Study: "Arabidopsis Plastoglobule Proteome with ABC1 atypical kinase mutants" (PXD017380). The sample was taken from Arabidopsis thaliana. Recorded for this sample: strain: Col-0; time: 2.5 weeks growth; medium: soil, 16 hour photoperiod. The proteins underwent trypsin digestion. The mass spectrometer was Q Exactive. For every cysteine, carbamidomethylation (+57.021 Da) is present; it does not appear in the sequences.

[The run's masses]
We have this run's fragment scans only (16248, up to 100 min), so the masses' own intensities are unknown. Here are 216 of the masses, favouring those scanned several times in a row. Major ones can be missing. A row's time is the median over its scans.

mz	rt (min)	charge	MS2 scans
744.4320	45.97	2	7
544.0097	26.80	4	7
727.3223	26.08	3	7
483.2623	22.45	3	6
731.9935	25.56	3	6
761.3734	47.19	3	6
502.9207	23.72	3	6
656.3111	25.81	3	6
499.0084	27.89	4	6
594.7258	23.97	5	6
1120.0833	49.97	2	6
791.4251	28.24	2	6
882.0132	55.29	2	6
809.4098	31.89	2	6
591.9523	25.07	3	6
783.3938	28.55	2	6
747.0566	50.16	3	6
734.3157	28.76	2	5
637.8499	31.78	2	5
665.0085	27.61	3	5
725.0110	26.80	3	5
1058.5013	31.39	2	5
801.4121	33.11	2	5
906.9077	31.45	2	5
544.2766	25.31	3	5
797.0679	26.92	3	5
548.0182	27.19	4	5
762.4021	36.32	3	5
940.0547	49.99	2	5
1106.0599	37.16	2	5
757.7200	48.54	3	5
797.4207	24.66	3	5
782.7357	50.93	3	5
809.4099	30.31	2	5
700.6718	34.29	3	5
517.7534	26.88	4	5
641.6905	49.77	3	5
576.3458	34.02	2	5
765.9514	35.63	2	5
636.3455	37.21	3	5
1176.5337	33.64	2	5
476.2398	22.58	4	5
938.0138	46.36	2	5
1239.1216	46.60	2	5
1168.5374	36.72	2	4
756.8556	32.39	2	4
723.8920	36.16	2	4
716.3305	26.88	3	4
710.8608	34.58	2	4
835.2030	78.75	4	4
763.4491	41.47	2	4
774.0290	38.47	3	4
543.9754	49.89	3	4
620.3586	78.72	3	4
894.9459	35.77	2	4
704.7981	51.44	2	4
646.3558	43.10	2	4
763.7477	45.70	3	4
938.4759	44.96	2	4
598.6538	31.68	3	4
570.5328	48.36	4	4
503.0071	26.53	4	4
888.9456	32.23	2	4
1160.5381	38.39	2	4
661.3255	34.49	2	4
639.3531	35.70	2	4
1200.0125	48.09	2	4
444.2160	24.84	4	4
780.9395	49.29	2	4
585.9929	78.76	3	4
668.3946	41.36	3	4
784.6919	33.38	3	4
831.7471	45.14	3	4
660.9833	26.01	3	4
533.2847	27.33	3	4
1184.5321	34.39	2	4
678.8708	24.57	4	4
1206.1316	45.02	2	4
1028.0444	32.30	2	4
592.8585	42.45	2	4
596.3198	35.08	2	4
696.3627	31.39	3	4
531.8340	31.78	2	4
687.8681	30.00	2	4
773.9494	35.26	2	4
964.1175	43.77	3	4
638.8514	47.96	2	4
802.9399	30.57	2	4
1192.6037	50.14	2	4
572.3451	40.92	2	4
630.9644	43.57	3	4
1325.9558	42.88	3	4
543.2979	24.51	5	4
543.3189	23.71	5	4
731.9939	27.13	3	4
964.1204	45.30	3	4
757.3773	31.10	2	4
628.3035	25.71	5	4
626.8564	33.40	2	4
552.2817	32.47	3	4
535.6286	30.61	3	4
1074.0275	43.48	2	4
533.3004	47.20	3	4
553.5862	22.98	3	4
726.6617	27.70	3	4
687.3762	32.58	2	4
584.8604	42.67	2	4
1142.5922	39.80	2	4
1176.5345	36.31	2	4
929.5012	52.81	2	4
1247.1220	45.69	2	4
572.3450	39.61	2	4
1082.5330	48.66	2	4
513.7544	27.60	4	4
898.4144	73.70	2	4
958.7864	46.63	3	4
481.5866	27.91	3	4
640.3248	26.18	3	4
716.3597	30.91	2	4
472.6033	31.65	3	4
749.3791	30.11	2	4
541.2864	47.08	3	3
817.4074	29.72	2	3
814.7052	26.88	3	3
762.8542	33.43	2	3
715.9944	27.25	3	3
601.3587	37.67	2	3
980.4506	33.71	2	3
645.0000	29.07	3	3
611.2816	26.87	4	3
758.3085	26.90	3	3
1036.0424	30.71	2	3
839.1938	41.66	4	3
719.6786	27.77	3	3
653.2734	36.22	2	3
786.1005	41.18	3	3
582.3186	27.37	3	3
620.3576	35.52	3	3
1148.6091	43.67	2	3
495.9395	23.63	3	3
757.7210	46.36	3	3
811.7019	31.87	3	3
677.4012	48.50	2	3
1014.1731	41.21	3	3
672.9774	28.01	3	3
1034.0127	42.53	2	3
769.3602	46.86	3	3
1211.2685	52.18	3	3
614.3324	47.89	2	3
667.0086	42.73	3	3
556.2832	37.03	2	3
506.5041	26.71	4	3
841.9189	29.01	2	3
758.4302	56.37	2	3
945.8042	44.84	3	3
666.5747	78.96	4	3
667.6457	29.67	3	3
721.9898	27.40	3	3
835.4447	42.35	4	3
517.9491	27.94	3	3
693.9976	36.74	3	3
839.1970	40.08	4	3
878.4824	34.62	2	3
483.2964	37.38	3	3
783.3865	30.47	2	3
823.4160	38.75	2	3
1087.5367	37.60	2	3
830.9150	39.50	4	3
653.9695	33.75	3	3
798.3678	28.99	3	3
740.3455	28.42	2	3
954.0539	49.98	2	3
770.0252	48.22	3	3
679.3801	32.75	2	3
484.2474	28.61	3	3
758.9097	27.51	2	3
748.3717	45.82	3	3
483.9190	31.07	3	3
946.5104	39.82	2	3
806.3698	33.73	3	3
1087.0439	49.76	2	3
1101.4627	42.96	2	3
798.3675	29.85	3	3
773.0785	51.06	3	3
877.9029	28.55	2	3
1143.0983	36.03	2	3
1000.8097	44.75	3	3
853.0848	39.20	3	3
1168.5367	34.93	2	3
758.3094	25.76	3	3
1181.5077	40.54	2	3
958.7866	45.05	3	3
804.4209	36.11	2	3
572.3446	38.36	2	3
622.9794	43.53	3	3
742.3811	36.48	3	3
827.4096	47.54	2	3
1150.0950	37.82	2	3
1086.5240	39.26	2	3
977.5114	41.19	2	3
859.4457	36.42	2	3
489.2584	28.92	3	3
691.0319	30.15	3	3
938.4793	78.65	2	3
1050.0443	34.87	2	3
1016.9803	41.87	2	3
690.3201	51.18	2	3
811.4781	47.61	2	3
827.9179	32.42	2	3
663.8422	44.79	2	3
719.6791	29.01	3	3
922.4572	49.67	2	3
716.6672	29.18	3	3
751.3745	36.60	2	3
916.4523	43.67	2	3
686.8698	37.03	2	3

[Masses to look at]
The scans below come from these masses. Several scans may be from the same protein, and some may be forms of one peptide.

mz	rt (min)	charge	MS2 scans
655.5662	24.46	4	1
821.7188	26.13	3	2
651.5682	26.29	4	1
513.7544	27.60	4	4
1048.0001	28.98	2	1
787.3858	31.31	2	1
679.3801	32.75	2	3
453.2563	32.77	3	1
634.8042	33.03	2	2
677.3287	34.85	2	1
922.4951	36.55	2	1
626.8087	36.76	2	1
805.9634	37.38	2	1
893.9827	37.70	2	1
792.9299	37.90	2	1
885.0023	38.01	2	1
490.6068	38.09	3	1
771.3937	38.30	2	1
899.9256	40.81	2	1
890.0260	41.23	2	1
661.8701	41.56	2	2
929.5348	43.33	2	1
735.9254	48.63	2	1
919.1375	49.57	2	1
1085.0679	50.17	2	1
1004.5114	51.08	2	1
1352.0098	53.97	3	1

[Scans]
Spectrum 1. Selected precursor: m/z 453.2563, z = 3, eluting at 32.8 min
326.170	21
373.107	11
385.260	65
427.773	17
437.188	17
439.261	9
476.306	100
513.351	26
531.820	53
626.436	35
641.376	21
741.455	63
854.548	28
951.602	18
Fragment assignments: {"y8^2+": 476.306, "y3": 385.260, "y6": 741.455, "y9-H2O^2+": 531.820, "y5": 626.436, "y7": 854.548, "y4": 513.351, "internal PLD": 326.170, "y8": 951.602, "y7^2+": 427.773}
Best hit: NYEPLDLKPLR
Certainty: 99%
Also possible: n/a

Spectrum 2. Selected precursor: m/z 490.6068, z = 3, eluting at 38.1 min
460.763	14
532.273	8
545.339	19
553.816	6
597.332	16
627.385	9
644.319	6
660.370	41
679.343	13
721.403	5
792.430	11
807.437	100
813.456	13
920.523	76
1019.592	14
Fragment assignments: {"y6": 807.437, "y7": 920.523, "y5": 660.370, "y4": 545.339, "y10^2+": 597.332, "y8": 1019.592, "y7^2+": 460.763, "b7-H2O": 792.430, "b5-H2O": 532.273, "y9^2+": 553.816}
Best hit: YLSSVLFDELRK
Certainty: 99%
Also possible: n/a

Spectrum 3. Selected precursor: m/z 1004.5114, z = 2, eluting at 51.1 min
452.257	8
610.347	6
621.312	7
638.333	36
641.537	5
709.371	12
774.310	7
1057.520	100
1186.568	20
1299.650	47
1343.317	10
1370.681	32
Fragment assignments: {"y9": 1057.520, "y11": 1299.650, "b5": 638.333, "y12": 1370.681, "y10": 1186.568, "b6": 709.371, "b4": 452.257, "b5-NH3": 621.312}
Best hit: [-17.0265]-QLLNWALEPAEDEVLER
Certainty: 90%
Also possible: n/a

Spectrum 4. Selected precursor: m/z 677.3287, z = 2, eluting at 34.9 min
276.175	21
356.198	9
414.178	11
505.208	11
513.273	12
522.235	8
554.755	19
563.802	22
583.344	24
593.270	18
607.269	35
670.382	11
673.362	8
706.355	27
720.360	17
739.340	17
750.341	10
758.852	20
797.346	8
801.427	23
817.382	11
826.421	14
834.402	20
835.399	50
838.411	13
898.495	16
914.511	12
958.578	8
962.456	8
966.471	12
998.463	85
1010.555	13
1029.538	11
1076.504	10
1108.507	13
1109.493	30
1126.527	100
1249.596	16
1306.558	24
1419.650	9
Fragment assignments: {"y8": 1126.527, "y7": 998.463, "y6": 835.399, "y8-NH3": 1109.493, "y5": 706.355, "y8-H2O^2+": 554.755, "y4": 593.270, "y8-H2O": 1108.507, "y3-NH3": 505.208, "y6-H2O": 817.382, "b3": 356.198, "y3": 522.235}
Best hit: NIQYELAW[+31.9898]ER
Certainty: 85%
Also possible: something unlisted - 15%

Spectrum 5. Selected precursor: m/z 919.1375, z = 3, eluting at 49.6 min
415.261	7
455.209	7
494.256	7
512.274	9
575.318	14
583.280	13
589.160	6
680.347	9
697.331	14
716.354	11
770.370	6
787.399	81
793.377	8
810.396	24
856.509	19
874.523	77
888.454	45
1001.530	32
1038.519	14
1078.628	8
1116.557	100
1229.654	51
Fragment assignments: {"y10": 1116.557, "y7": 787.399, "y11": 1229.654, "y8": 888.454, "y9": 1001.530, "y5": 575.318, "internal PEDLQ": 583.280, "b6": 716.354, "b5-H2O": 512.274, "y7-NH3": 770.370}
Best hit: ELVSTWPEDLQNLIDLTPDEAISR picked at isotope +1
Certainty: 90%
Also possible: n/a

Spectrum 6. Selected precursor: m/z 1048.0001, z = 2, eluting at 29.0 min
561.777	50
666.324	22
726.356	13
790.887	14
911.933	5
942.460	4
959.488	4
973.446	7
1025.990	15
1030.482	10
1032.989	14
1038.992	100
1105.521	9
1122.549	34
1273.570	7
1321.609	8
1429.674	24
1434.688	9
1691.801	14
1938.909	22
Fragment assignments: {"precursor-H2O^2+": 1038.992, "y9^2+": 561.777, "y9": 1122.549, "b12": 1429.674, "y6": 666.324, "y14-H2O": 1691.801, "y13^2+": 790.887, "y12^2+": 726.356, "y12-NH3": 1434.688, "y9-NH3": 1105.521, "y11-NH3": 1321.609, "b11": 1273.570, "b9": 973.446, "y15^2+": 911.933, "y8-NH3": 942.460, "y8": 959.488}
Best hit: SGQIEELTDYHRPYGSSR
Certainty: 90%
Also possible: n/a

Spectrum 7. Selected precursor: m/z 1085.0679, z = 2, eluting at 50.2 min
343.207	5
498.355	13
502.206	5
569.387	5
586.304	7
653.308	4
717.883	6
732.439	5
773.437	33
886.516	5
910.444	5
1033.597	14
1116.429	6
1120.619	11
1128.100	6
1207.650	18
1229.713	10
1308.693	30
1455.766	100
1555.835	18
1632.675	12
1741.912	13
Fragment assignments: {"y13": 1455.766, "y7": 773.437, "y12": 1308.693, "y11": 1207.650, "y9": 1033.597, "y10": 1120.619, "y8": 886.516, "y3": 343.207}
Best hit: SDLIDAVFTSSFIPGYLAPR
Certainty: 90%
Also possible: n/a

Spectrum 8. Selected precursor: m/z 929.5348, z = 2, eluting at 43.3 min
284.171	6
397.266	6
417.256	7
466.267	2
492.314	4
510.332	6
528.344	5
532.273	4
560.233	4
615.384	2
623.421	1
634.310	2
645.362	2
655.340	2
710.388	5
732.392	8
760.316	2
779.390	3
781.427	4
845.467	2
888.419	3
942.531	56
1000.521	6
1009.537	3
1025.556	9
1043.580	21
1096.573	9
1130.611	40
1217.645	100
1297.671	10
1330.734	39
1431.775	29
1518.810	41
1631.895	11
Fragment assignments: {"y11": 1217.645, "y8": 942.531, "y14": 1518.810, "y10": 1130.611, "y12": 1330.734, "y13": 1431.775, "y9": 1043.580, "y15": 1631.895, "y6": 732.392, "b5-H2O": 510.332, "b5": 528.344, "y4": 532.273, "y5": 645.362, "b6-H2O": 623.421}
Best hit: LLLSTLSSTPISIDEIR
Certainty: 99%
Also possible: n/a

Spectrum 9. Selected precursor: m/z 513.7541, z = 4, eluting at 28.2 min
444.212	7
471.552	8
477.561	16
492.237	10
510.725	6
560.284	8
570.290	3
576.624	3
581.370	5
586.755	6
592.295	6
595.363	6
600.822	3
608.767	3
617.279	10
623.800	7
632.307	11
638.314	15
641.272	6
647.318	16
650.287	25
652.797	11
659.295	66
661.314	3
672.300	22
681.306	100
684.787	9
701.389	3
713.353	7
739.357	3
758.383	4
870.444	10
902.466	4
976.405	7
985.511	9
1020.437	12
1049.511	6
Fragment assignments: -
Best hit: no peptide assigned

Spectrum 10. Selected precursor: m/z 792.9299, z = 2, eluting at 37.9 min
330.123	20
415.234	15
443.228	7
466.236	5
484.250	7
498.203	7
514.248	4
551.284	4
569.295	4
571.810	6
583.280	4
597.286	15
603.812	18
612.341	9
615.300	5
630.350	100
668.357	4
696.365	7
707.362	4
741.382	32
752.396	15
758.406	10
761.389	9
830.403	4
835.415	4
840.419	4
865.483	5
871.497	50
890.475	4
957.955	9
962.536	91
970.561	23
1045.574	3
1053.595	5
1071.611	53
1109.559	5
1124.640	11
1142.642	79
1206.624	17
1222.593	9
Fragment assignments: {"y6": 630.350, "y11": 1142.642, "y10": 1071.611, "y8": 871.497, "y7-NH3": 741.382, "y9": 970.561, "b3": 330.123, "b6-H2O": 597.286, "y11-H2O": 1124.640, "y7": 758.406, "y6-H2O": 612.341, "b7-H2O": 696.365, "b6": 615.300, "y10-H2O": 1053.595, "b5": 514.248}
Best hit: [+27.9949]-VSDIATVLQPGDTLK
Certainty: 65%
Also possible: VS[+27.9949]DIATVLQPGDTLK - 25%

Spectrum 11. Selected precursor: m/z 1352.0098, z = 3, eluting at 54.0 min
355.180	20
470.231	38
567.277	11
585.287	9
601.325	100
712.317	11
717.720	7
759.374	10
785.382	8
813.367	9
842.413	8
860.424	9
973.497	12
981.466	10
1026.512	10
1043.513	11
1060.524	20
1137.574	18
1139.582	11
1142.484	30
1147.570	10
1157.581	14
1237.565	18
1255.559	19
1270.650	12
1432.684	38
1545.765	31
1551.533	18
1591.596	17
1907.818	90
Fragment assignments: {"y6": 601.325, "b14": 1432.684, "b15": 1545.765, "b3-H2O": 355.180, "b10": 1060.524, "b9": 973.497, "y10": 1043.513, "b11": 1147.570, "b7": 759.374, "b8": 860.424, "internal PESGLT": 585.287, "b8-H2O": 842.413}
Best hit: FQPESGLTLSSDGILGPLGSELPDDGVDLTVDDIPSAVDI
Certainty: 60%
Also possible: something unlisted - 40%

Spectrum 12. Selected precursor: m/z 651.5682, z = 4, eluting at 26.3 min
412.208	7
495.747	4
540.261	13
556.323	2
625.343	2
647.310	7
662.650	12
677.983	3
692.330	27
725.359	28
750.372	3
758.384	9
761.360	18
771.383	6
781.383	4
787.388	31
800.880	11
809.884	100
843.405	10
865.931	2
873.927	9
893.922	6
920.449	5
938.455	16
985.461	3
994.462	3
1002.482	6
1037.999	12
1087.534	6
Fragment assignments: {"y15^2+": 809.884, "y22^3+": 787.388, "y20^3+": 725.359, "y19^3+": 692.330, "y14^2+": 761.360, "y17^2+": 938.455, "y15^3+": 540.261, "y19^2+": 1037.999, "y15-H2O^2+": 800.880, "y16^2+": 873.927, "y21^3+": 758.384, "y12^2+": 647.310, "y20^2+": 1087.534, "y18^2+": 1002.482, "y9^2+": 495.747, "y5-NH3": 625.343}
Best hit: DQSVVAQEKPPMSSESSSSVPDRR
Certainty: 90%
Also possible: n/a

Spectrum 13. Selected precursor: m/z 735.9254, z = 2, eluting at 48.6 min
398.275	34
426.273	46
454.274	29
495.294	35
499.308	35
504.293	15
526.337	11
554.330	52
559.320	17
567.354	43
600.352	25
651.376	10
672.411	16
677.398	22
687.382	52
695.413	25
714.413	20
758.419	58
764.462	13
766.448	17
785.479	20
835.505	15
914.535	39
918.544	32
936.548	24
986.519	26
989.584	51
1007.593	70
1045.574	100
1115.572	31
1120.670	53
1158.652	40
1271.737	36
Fragment assignments: {"y10": 1045.574, "b11": 1007.593, "b12": 1120.670, "b6": 554.330, "b11-H2O": 989.584, "b5": 426.273, "internal PIATAL": 567.354, "y11": 1158.652, "a5": 398.275, "b10-H2O": 918.544, "b10": 936.548, "b9": 835.505, "b8": 764.462, "a6": 526.337, "b7": 651.376}
Best hit: AGLALQPIATALFAN
Certainty: 99%
Also possible: n/a

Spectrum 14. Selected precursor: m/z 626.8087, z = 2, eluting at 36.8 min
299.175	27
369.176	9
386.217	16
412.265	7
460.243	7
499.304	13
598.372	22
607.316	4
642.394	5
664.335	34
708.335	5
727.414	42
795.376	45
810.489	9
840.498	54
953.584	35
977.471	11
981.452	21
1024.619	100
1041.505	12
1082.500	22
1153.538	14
Fragment assignments: {"y7": 795.376, "y6": 664.335, "y9": 1082.500, "y8": 981.452, "y10": 1153.538, "y4": 460.243, "y5": 607.316}
Best hit: VATWMGFSEPK
Certainty: 99%
Also possible: n/a
Another precursor seems to contribute: VQALLEVLPNR (2+), giving b3 299.175, y3 386.217, y4 499.304, y5 598.372, y6 727.414, y7 840.498, y8 953.584, y9 1024.619

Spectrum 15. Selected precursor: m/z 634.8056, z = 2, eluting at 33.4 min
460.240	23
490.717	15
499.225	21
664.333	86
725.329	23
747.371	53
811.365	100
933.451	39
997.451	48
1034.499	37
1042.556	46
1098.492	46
Relative to scan 14, this peptide measures about 15.99 Da heavier. Recurring here: scan 14's y4 and y6. Moved by the same mass: that scan's y7 to 811.365, y8 to 997.451, y9 to 1098.492.
Fragment assignments: {"y7": 811.365, "y6": 664.333, "y7-CH4SO": 747.371, "y8": 997.451, "y9": 1098.492, "y8-CH4SO": 933.451, "y9-CH4SO": 1034.499, "y4": 460.240, "y8^2+": 499.225, "y8-NH3^2+": 490.717}
Best hit: VATWM[+15.9949]GFSEPK
Certainty: 99%
Also possible: n/a

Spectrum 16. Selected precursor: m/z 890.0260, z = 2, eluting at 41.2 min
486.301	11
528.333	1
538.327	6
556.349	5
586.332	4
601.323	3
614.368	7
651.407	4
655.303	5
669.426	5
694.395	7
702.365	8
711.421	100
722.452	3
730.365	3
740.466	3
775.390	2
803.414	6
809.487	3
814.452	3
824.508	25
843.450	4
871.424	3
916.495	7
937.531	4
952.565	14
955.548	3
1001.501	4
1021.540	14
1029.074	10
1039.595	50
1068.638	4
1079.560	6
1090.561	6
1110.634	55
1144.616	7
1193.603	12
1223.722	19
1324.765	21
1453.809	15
Fragment assignments: {"y6": 711.421, "y10": 1110.634, "y9": 1039.595, "y7": 824.508, "y12": 1324.765, "y11": 1223.722, "y13": 1453.809, "y8": 952.565, "y6-NH3": 694.395, "y5": 614.368, "b5-H2O": 538.327, "b6": 669.426, "b9-H2O": 937.531, "b6-H2O": 651.407, "b10": 1068.638, "b9": 955.548, "b8-H2O": 809.487, "b7": 740.466, "b7-H2O": 722.452}
Best hit: VLLETLASQLPPQTIR
Certainty: 99%
Also possible: n/a

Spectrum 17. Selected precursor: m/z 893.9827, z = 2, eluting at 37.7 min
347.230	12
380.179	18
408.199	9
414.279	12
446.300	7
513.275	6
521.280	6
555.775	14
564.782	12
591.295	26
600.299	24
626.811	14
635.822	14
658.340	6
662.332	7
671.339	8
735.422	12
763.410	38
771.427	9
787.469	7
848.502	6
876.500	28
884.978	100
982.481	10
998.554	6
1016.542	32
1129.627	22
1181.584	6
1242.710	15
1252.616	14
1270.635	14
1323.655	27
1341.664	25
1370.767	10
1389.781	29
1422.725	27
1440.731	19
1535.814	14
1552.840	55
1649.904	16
Fragment assignments: {"precursor-H2O^2+": 884.978, "y15": 1552.840, "y11": 1016.542, "y14": 1389.781, "b13-H2O": 1323.655, "b14-H2O": 1422.725, "b11-H2O^2+": 591.295, "b13": 1341.664, "b11^2+": 600.299, "y12": 1129.627, "b14": 1440.731, "b3-H2O": 380.179, "y16": 1649.904, "y13": 1242.710, "b12-H2O^2+": 626.811, "b12-H2O": 1252.616, "b12^2+": 635.822, "b10-H2O^2+": 555.775, "b12": 1270.635, "b15-H2O": 1535.814, "b10^2+": 564.782, "y3": 347.230, "b9-H2O": 982.481, "b6": 771.427, "b13^2+": 671.339, "b13-H2O^2+": 662.332, "y8": 787.469, "y4": 446.300, "b5": 658.340, "b11-H2O": 1181.584, "internal PYFL": 521.280}
Best hit: HPYFLLGGDQAAAVLSK
Certainty: 99%
Also possible: n/a

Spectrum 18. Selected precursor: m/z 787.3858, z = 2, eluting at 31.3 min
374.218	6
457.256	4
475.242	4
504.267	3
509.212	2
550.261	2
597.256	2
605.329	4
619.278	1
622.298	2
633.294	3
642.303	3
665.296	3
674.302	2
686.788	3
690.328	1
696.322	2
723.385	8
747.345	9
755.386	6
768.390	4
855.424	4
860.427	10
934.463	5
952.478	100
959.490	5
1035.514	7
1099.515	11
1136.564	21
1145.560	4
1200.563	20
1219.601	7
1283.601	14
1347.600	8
Fragment assignments: {"y8": 952.478, "y10-CH4SO": 1136.564, "y10": 1200.563, "y11-CH4SO": 1283.601, "y9": 1099.515, "y11": 1347.600, "y9-CH4SO": 1035.514, "precursor-CH4SO^2+": 755.386, "y8-H2O": 934.463, "y7": 855.424, "y5": 605.329, "y6": 768.390, "y11-H2O^2+": 665.296, "y11-CH4SO^2+": 642.303, "internal IM[+15.9949]TM[+15.9949]": 509.212, "y9^2+": 550.261, "b5": 622.298, "y11^2+": 674.302}
Best hit: IIM[+15.9949]TM[+15.9949]PSYTSLER
Certainty: 99%
Also possible: n/a

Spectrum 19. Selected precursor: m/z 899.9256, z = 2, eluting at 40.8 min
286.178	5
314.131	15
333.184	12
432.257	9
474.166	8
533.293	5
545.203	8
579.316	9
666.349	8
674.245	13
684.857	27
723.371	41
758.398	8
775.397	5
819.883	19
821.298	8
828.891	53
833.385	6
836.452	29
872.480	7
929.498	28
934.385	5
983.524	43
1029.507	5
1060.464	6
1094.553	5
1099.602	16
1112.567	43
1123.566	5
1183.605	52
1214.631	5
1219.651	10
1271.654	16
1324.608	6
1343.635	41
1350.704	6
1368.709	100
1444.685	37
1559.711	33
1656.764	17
Fragment assignments: {"y15^2+": 828.891, "y11": 1183.605, "y10": 1112.567, "y9": 983.524, "y12": 1343.635, "y7": 723.371, "y13": 1444.685, "y14": 1559.711, "y8": 836.452, "y15-H2O^2+": 819.883, "y15": 1656.764, "internal PDTCAE": 674.245, "y5": 579.316, "internal PDTC": 474.166, "y6": 666.349, "internal PDTCA": 545.203, "y10-H2O": 1094.553}
Best hit: AAPDTCAEFLGSFVADK
Certainty: 99%
Also possible: n/a

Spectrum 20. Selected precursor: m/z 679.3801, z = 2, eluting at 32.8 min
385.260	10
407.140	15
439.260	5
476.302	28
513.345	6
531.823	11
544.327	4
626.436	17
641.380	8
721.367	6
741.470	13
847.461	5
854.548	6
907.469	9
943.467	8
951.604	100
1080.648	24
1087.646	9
Same neutral mass as scan 1, at another charge and at about the same time. The peaks in common include that scan's y3, y4, y5, y6, y7, y8 and y8^2+.
Fragment assignments: {"y8": 951.604, "y8^2+": 476.302, "y9": 1080.648, "y5": 626.436, "y6": 741.470, "y9-H2O^2+": 531.823, "y3": 385.260, "y7": 854.548, "y4": 513.345, "internal PLDL": 439.260}
Best hit: NYEPLDLKPLR
Certainty: 99%
Also possible: n/a

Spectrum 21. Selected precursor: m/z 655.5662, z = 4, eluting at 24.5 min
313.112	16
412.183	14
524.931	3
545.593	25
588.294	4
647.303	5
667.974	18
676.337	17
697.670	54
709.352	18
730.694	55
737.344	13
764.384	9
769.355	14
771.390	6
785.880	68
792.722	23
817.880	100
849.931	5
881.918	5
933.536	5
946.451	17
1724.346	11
Against scan 12, the neutral mass is about 15.99 Da heavier. The peaks in common include scan 12's y12^2+. Moved by the same mass, divided by the ion's charge: scan 12's y14^2+ to 769.355, y15^2+ to 817.880, y15^3+ to 545.593, y16^2+ to 881.918, y17^2+ to 946.451.
Fragment assignments: {"y15^2+": 817.880, "y15-CH4SO^2+": 785.880, "y20^3+": 730.694, "y19^3+": 697.670, "y15^3+": 545.593, "y22^3+": 792.722, "y17^2+": 946.451, "b3-H2O": 313.112, "y14^2+": 769.355, "b4-H2O": 412.183, "y16-CH4SO^2+": 849.931, "y12^2+": 647.303, "y16^2+": 881.918, "y16^3+": 588.294}
Best hit: DQSVVAQEKPPM[+15.9949]SSESSSSVPDRR
Certainty: 90%
Also possible: n/a

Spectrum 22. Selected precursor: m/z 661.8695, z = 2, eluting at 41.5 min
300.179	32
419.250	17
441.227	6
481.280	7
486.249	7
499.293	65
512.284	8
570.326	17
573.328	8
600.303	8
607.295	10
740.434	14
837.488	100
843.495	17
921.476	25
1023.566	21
Fragment assignments: {"y9": 837.488, "y5": 499.293, "y10": 1023.566, "y6": 570.326, "y9^2+": 419.250, "y8": 740.434, "y10^2+": 512.284, "y5-H2O": 481.280, "b3": 486.249}
Best hit: WLWPGIAPPASK
Certainty: 90%
Also possible: n/a

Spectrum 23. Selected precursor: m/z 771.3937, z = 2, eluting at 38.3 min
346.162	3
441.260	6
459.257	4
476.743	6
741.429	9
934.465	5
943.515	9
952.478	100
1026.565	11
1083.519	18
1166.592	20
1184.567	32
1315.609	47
Fragment assignments: {"y8": 952.478, "y11": 1315.609, "y10": 1184.567, "y9": 1083.519, "b4-H2O": 441.260, "y8^2+": 476.743, "y8-H2O": 934.465}
Best hit: IIMTMPSYTSLER
Certainty: 90%
Also possible: n/a

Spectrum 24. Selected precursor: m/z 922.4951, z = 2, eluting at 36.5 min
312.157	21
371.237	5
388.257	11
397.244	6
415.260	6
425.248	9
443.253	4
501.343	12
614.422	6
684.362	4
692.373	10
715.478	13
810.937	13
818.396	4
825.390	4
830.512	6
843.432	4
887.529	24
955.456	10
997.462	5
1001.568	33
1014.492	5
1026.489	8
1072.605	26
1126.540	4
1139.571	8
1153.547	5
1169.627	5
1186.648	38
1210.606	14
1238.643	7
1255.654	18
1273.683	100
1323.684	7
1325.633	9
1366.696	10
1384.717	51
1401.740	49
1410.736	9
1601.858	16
Fragment assignments: {"y12": 1273.683, "y13-NH3": 1384.717, "y13": 1401.740, "y11": 1186.648, "y9": 1001.568, "y10": 1072.605, "y8": 887.529, "b3-H2O": 312.157, "y15": 1601.858, "y6": 715.478, "y4": 501.343, "y3": 388.257, "y13-H2O^2+": 692.373, "b13-H2O": 1325.633, "b4-H2O": 425.248, "a4": 415.260, "y5": 614.422, "y7": 830.512, "b10-NH3": 997.462, "y11-NH3": 1169.627, "b10": 1014.492, "b4": 443.253, "b8": 843.432}
Best hit: LESIQSNANGDTLLQLK
Certainty: 99%
Also possible: n/a

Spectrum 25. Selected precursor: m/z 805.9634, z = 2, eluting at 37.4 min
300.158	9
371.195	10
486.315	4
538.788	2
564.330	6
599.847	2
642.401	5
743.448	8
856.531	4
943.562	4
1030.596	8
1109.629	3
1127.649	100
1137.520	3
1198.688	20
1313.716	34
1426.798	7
Fragment assignments: {"y11": 1127.649, "y13": 1313.716, "y12": 1198.688, "internal AIDA": 371.195, "internal AID": 300.158, "y7": 743.448, "y10": 1030.596, "y14": 1426.798, "y11^2+": 564.330, "y6": 642.401, "y9": 943.562, "y8": 856.531, "y11-H2O": 1109.629, "y12^2+": 599.847}
Best hit: IAIDAPSSLTGVTPIR
Certainty: 99%
Also possible: n/a

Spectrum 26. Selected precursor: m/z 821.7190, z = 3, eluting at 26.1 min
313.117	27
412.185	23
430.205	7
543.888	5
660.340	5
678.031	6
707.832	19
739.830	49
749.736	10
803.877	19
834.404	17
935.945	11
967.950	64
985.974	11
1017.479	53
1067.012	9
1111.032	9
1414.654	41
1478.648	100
Relative to scan 12, the neutral mass is about 140.11 Da lighter. Shifted by that mass, divided by the ion's charge: that scan's y15^2+ to 739.830 (y14^2+ here), y16^2+ to 803.877 (y15^2+ here), y19^2+ to 967.950 (y18^2+ here), y20^2+ to 1017.479 (y19^2+ here).
Fragment assignments: {"y14": 1478.648, "y18^2+": 967.950, "y19^2+": 1017.479, "y14^2+": 739.830, "y14-CH4SO": 1414.654, "b3-H2O": 313.117, "b4-H2O": 412.185, "y15^2+": 803.877, "y14-CH4SO^2+": 707.832, "y8": 834.404, "y18-CH4SO^2+": 935.945, "y20^2+": 1067.012, "y6": 660.340}
Best hit: DQSVVAQEKPPM[+15.9949]SSESSSSVPDR
Certainty: 90%
Also possible: n/a

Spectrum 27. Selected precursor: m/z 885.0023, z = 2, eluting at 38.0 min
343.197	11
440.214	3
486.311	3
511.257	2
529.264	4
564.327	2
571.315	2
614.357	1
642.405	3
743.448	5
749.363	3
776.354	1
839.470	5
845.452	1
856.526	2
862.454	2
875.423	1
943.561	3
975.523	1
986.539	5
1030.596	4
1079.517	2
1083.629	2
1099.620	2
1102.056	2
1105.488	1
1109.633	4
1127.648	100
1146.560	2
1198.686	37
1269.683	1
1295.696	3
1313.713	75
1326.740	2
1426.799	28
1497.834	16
Compared with scan 25, the neutral mass is about 158.08 Da heavier. Recurring here: that scan's y8, y9, y10, y11, y11^2+, y12, y13 and y14.
Fragment assignments: {"y11": 1127.648, "y13": 1313.713, "y12": 1198.686, "y14": 1426.799, "y15": 1497.834, "b4": 343.197, "y7": 743.448, "y11-H2O": 1109.633, "y10": 1030.596, "y4": 486.311, "y9": 943.561, "y13-H2O": 1295.696, "y8": 856.526, "y11^2+": 564.327, "b6": 571.315}
Best hit: SAIAIDAPSSLTGVTPIR
Certainty: 90%
Also possible: n/a

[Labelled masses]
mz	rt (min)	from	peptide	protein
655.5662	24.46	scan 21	DQSVVAQEKPPM[+15.9949]SSESSSSVPDRR	OXA1L
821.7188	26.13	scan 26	DQSVVAQEKPPM[+15.9949]SSESSSSVPDR	OXA1L
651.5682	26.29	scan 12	DQSVVAQEKPPMSSESSSSVPDRR	OXA1L
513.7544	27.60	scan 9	not assigned	-
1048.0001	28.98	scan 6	SGQIEELTDYHRPYGSSR	PPH1
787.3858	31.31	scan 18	IIM[+15.9949]TM[+15.9949]PSYTSLER	CYSC1
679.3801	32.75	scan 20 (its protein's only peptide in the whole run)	NYEPLDLKPLR	HSK (rests on one peptide)
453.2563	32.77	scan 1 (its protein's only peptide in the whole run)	NYEPLDLKPLR	HSK (rests on one peptide)
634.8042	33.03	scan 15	VATWM[+15.9949]GFSEPK	CTF2A (Q9ZSN8)
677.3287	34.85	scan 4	NIQYELAW[+31.9898]ER	RPS1
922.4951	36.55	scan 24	LESIQSNANGDTLLQLK	a variant or close relative of CTF2A (Q9ZSN8)
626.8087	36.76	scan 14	VATWMGFSEPK	CTF2A (Q9ZSN8)
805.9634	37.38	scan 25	IAIDAPSSLTGVTPIR	PPH1
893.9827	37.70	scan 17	HPYFLLGGDQAAAVLSK	STN8
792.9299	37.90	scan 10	[+27.9949]-VSDIATVLQPGDTLK (site uncertain)	RPS1
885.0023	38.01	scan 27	SAIAIDAPSSLTGVTPIR	PPH1
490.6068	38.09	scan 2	YLSSVLFDELRK	CYSC1
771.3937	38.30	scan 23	IIMTMPSYTSLER	CYSC1
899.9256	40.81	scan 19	AAPDTCAEFLGSFVADK	STN8
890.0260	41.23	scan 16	VLLETLASQLPPQTIR	CTF2A (Q9ZSN8)
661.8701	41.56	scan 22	WLWPGIAPPASK	CTF2A (Q9ZSN8)
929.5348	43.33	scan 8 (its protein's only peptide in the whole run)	LLLSTLSSTPISIDEIR	At5g22100 (rests on one peptide)
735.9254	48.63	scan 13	AGLALQPIATALFAN	GSH1
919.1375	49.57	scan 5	ELVSTWPEDLQNLIDLTPDEAISR picked at isotope +1	a variant or close relative of CTF2A (Q9ZSN8)
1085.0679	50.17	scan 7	SDLIDAVFTSSFIPGYLAPR	Patatin (A0A178W4A0)
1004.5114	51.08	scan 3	[-17.0265]-QLLNWALEPAEDEVLER	Patatin (A0A178W4A0)
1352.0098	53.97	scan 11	FQPESGLTLSSDGILGPLGSELPDDGVDLTVDDIPSAVDI (uncertain)	RPS1, if the peptide is right

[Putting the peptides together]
- Scans 2, 18 and 23: 2 peptides of Bifunctional L-3-cyanoalanine synthase/cysteine synthase C1, mitochondrial (CYSC1, Q9S757). These scans cover residues 137-149 and 346-357 of its 368 residues.
- Scans 3 and 7: 2 peptides of Patatin (At1g33270, A0A178W4A0). These scans cover residues 240-259 and 318-334 of its 369 residues.
- Scans 4 and 10: 2 peptides of Small ribosomal subunit protein bS1c (RPS1, Q93VC7). These scans cover residues 170-179 and 300-314 of its 416 residues. Scan 11 may belong here too.
- Scans 5, 14, 15, 16, 22 and 24: 5 peptides of CTF2A (Q9ZSN8) or of its close relatives.
- Scans 6, 25 and 27: 3 peptides of Protein phosphatase 2C 57 (PPH1, P49599). These scans cover residues 42-59 and 188-205 of its 388 residues.
- Scans 12, 21 and 26: 2 peptides of Mitochondrial inner membrane protein OXA1-like (OXA1L, Q9SKD3). These scans cover residues 383-406 of its 431 residues.
- Scans 17 and 19: 2 peptides of Serine/threonine-protein kinase STN8, chloroplastic (STN8, Q9LZV4). These scans cover residues 212-228 and 474-490 of its 495 residues.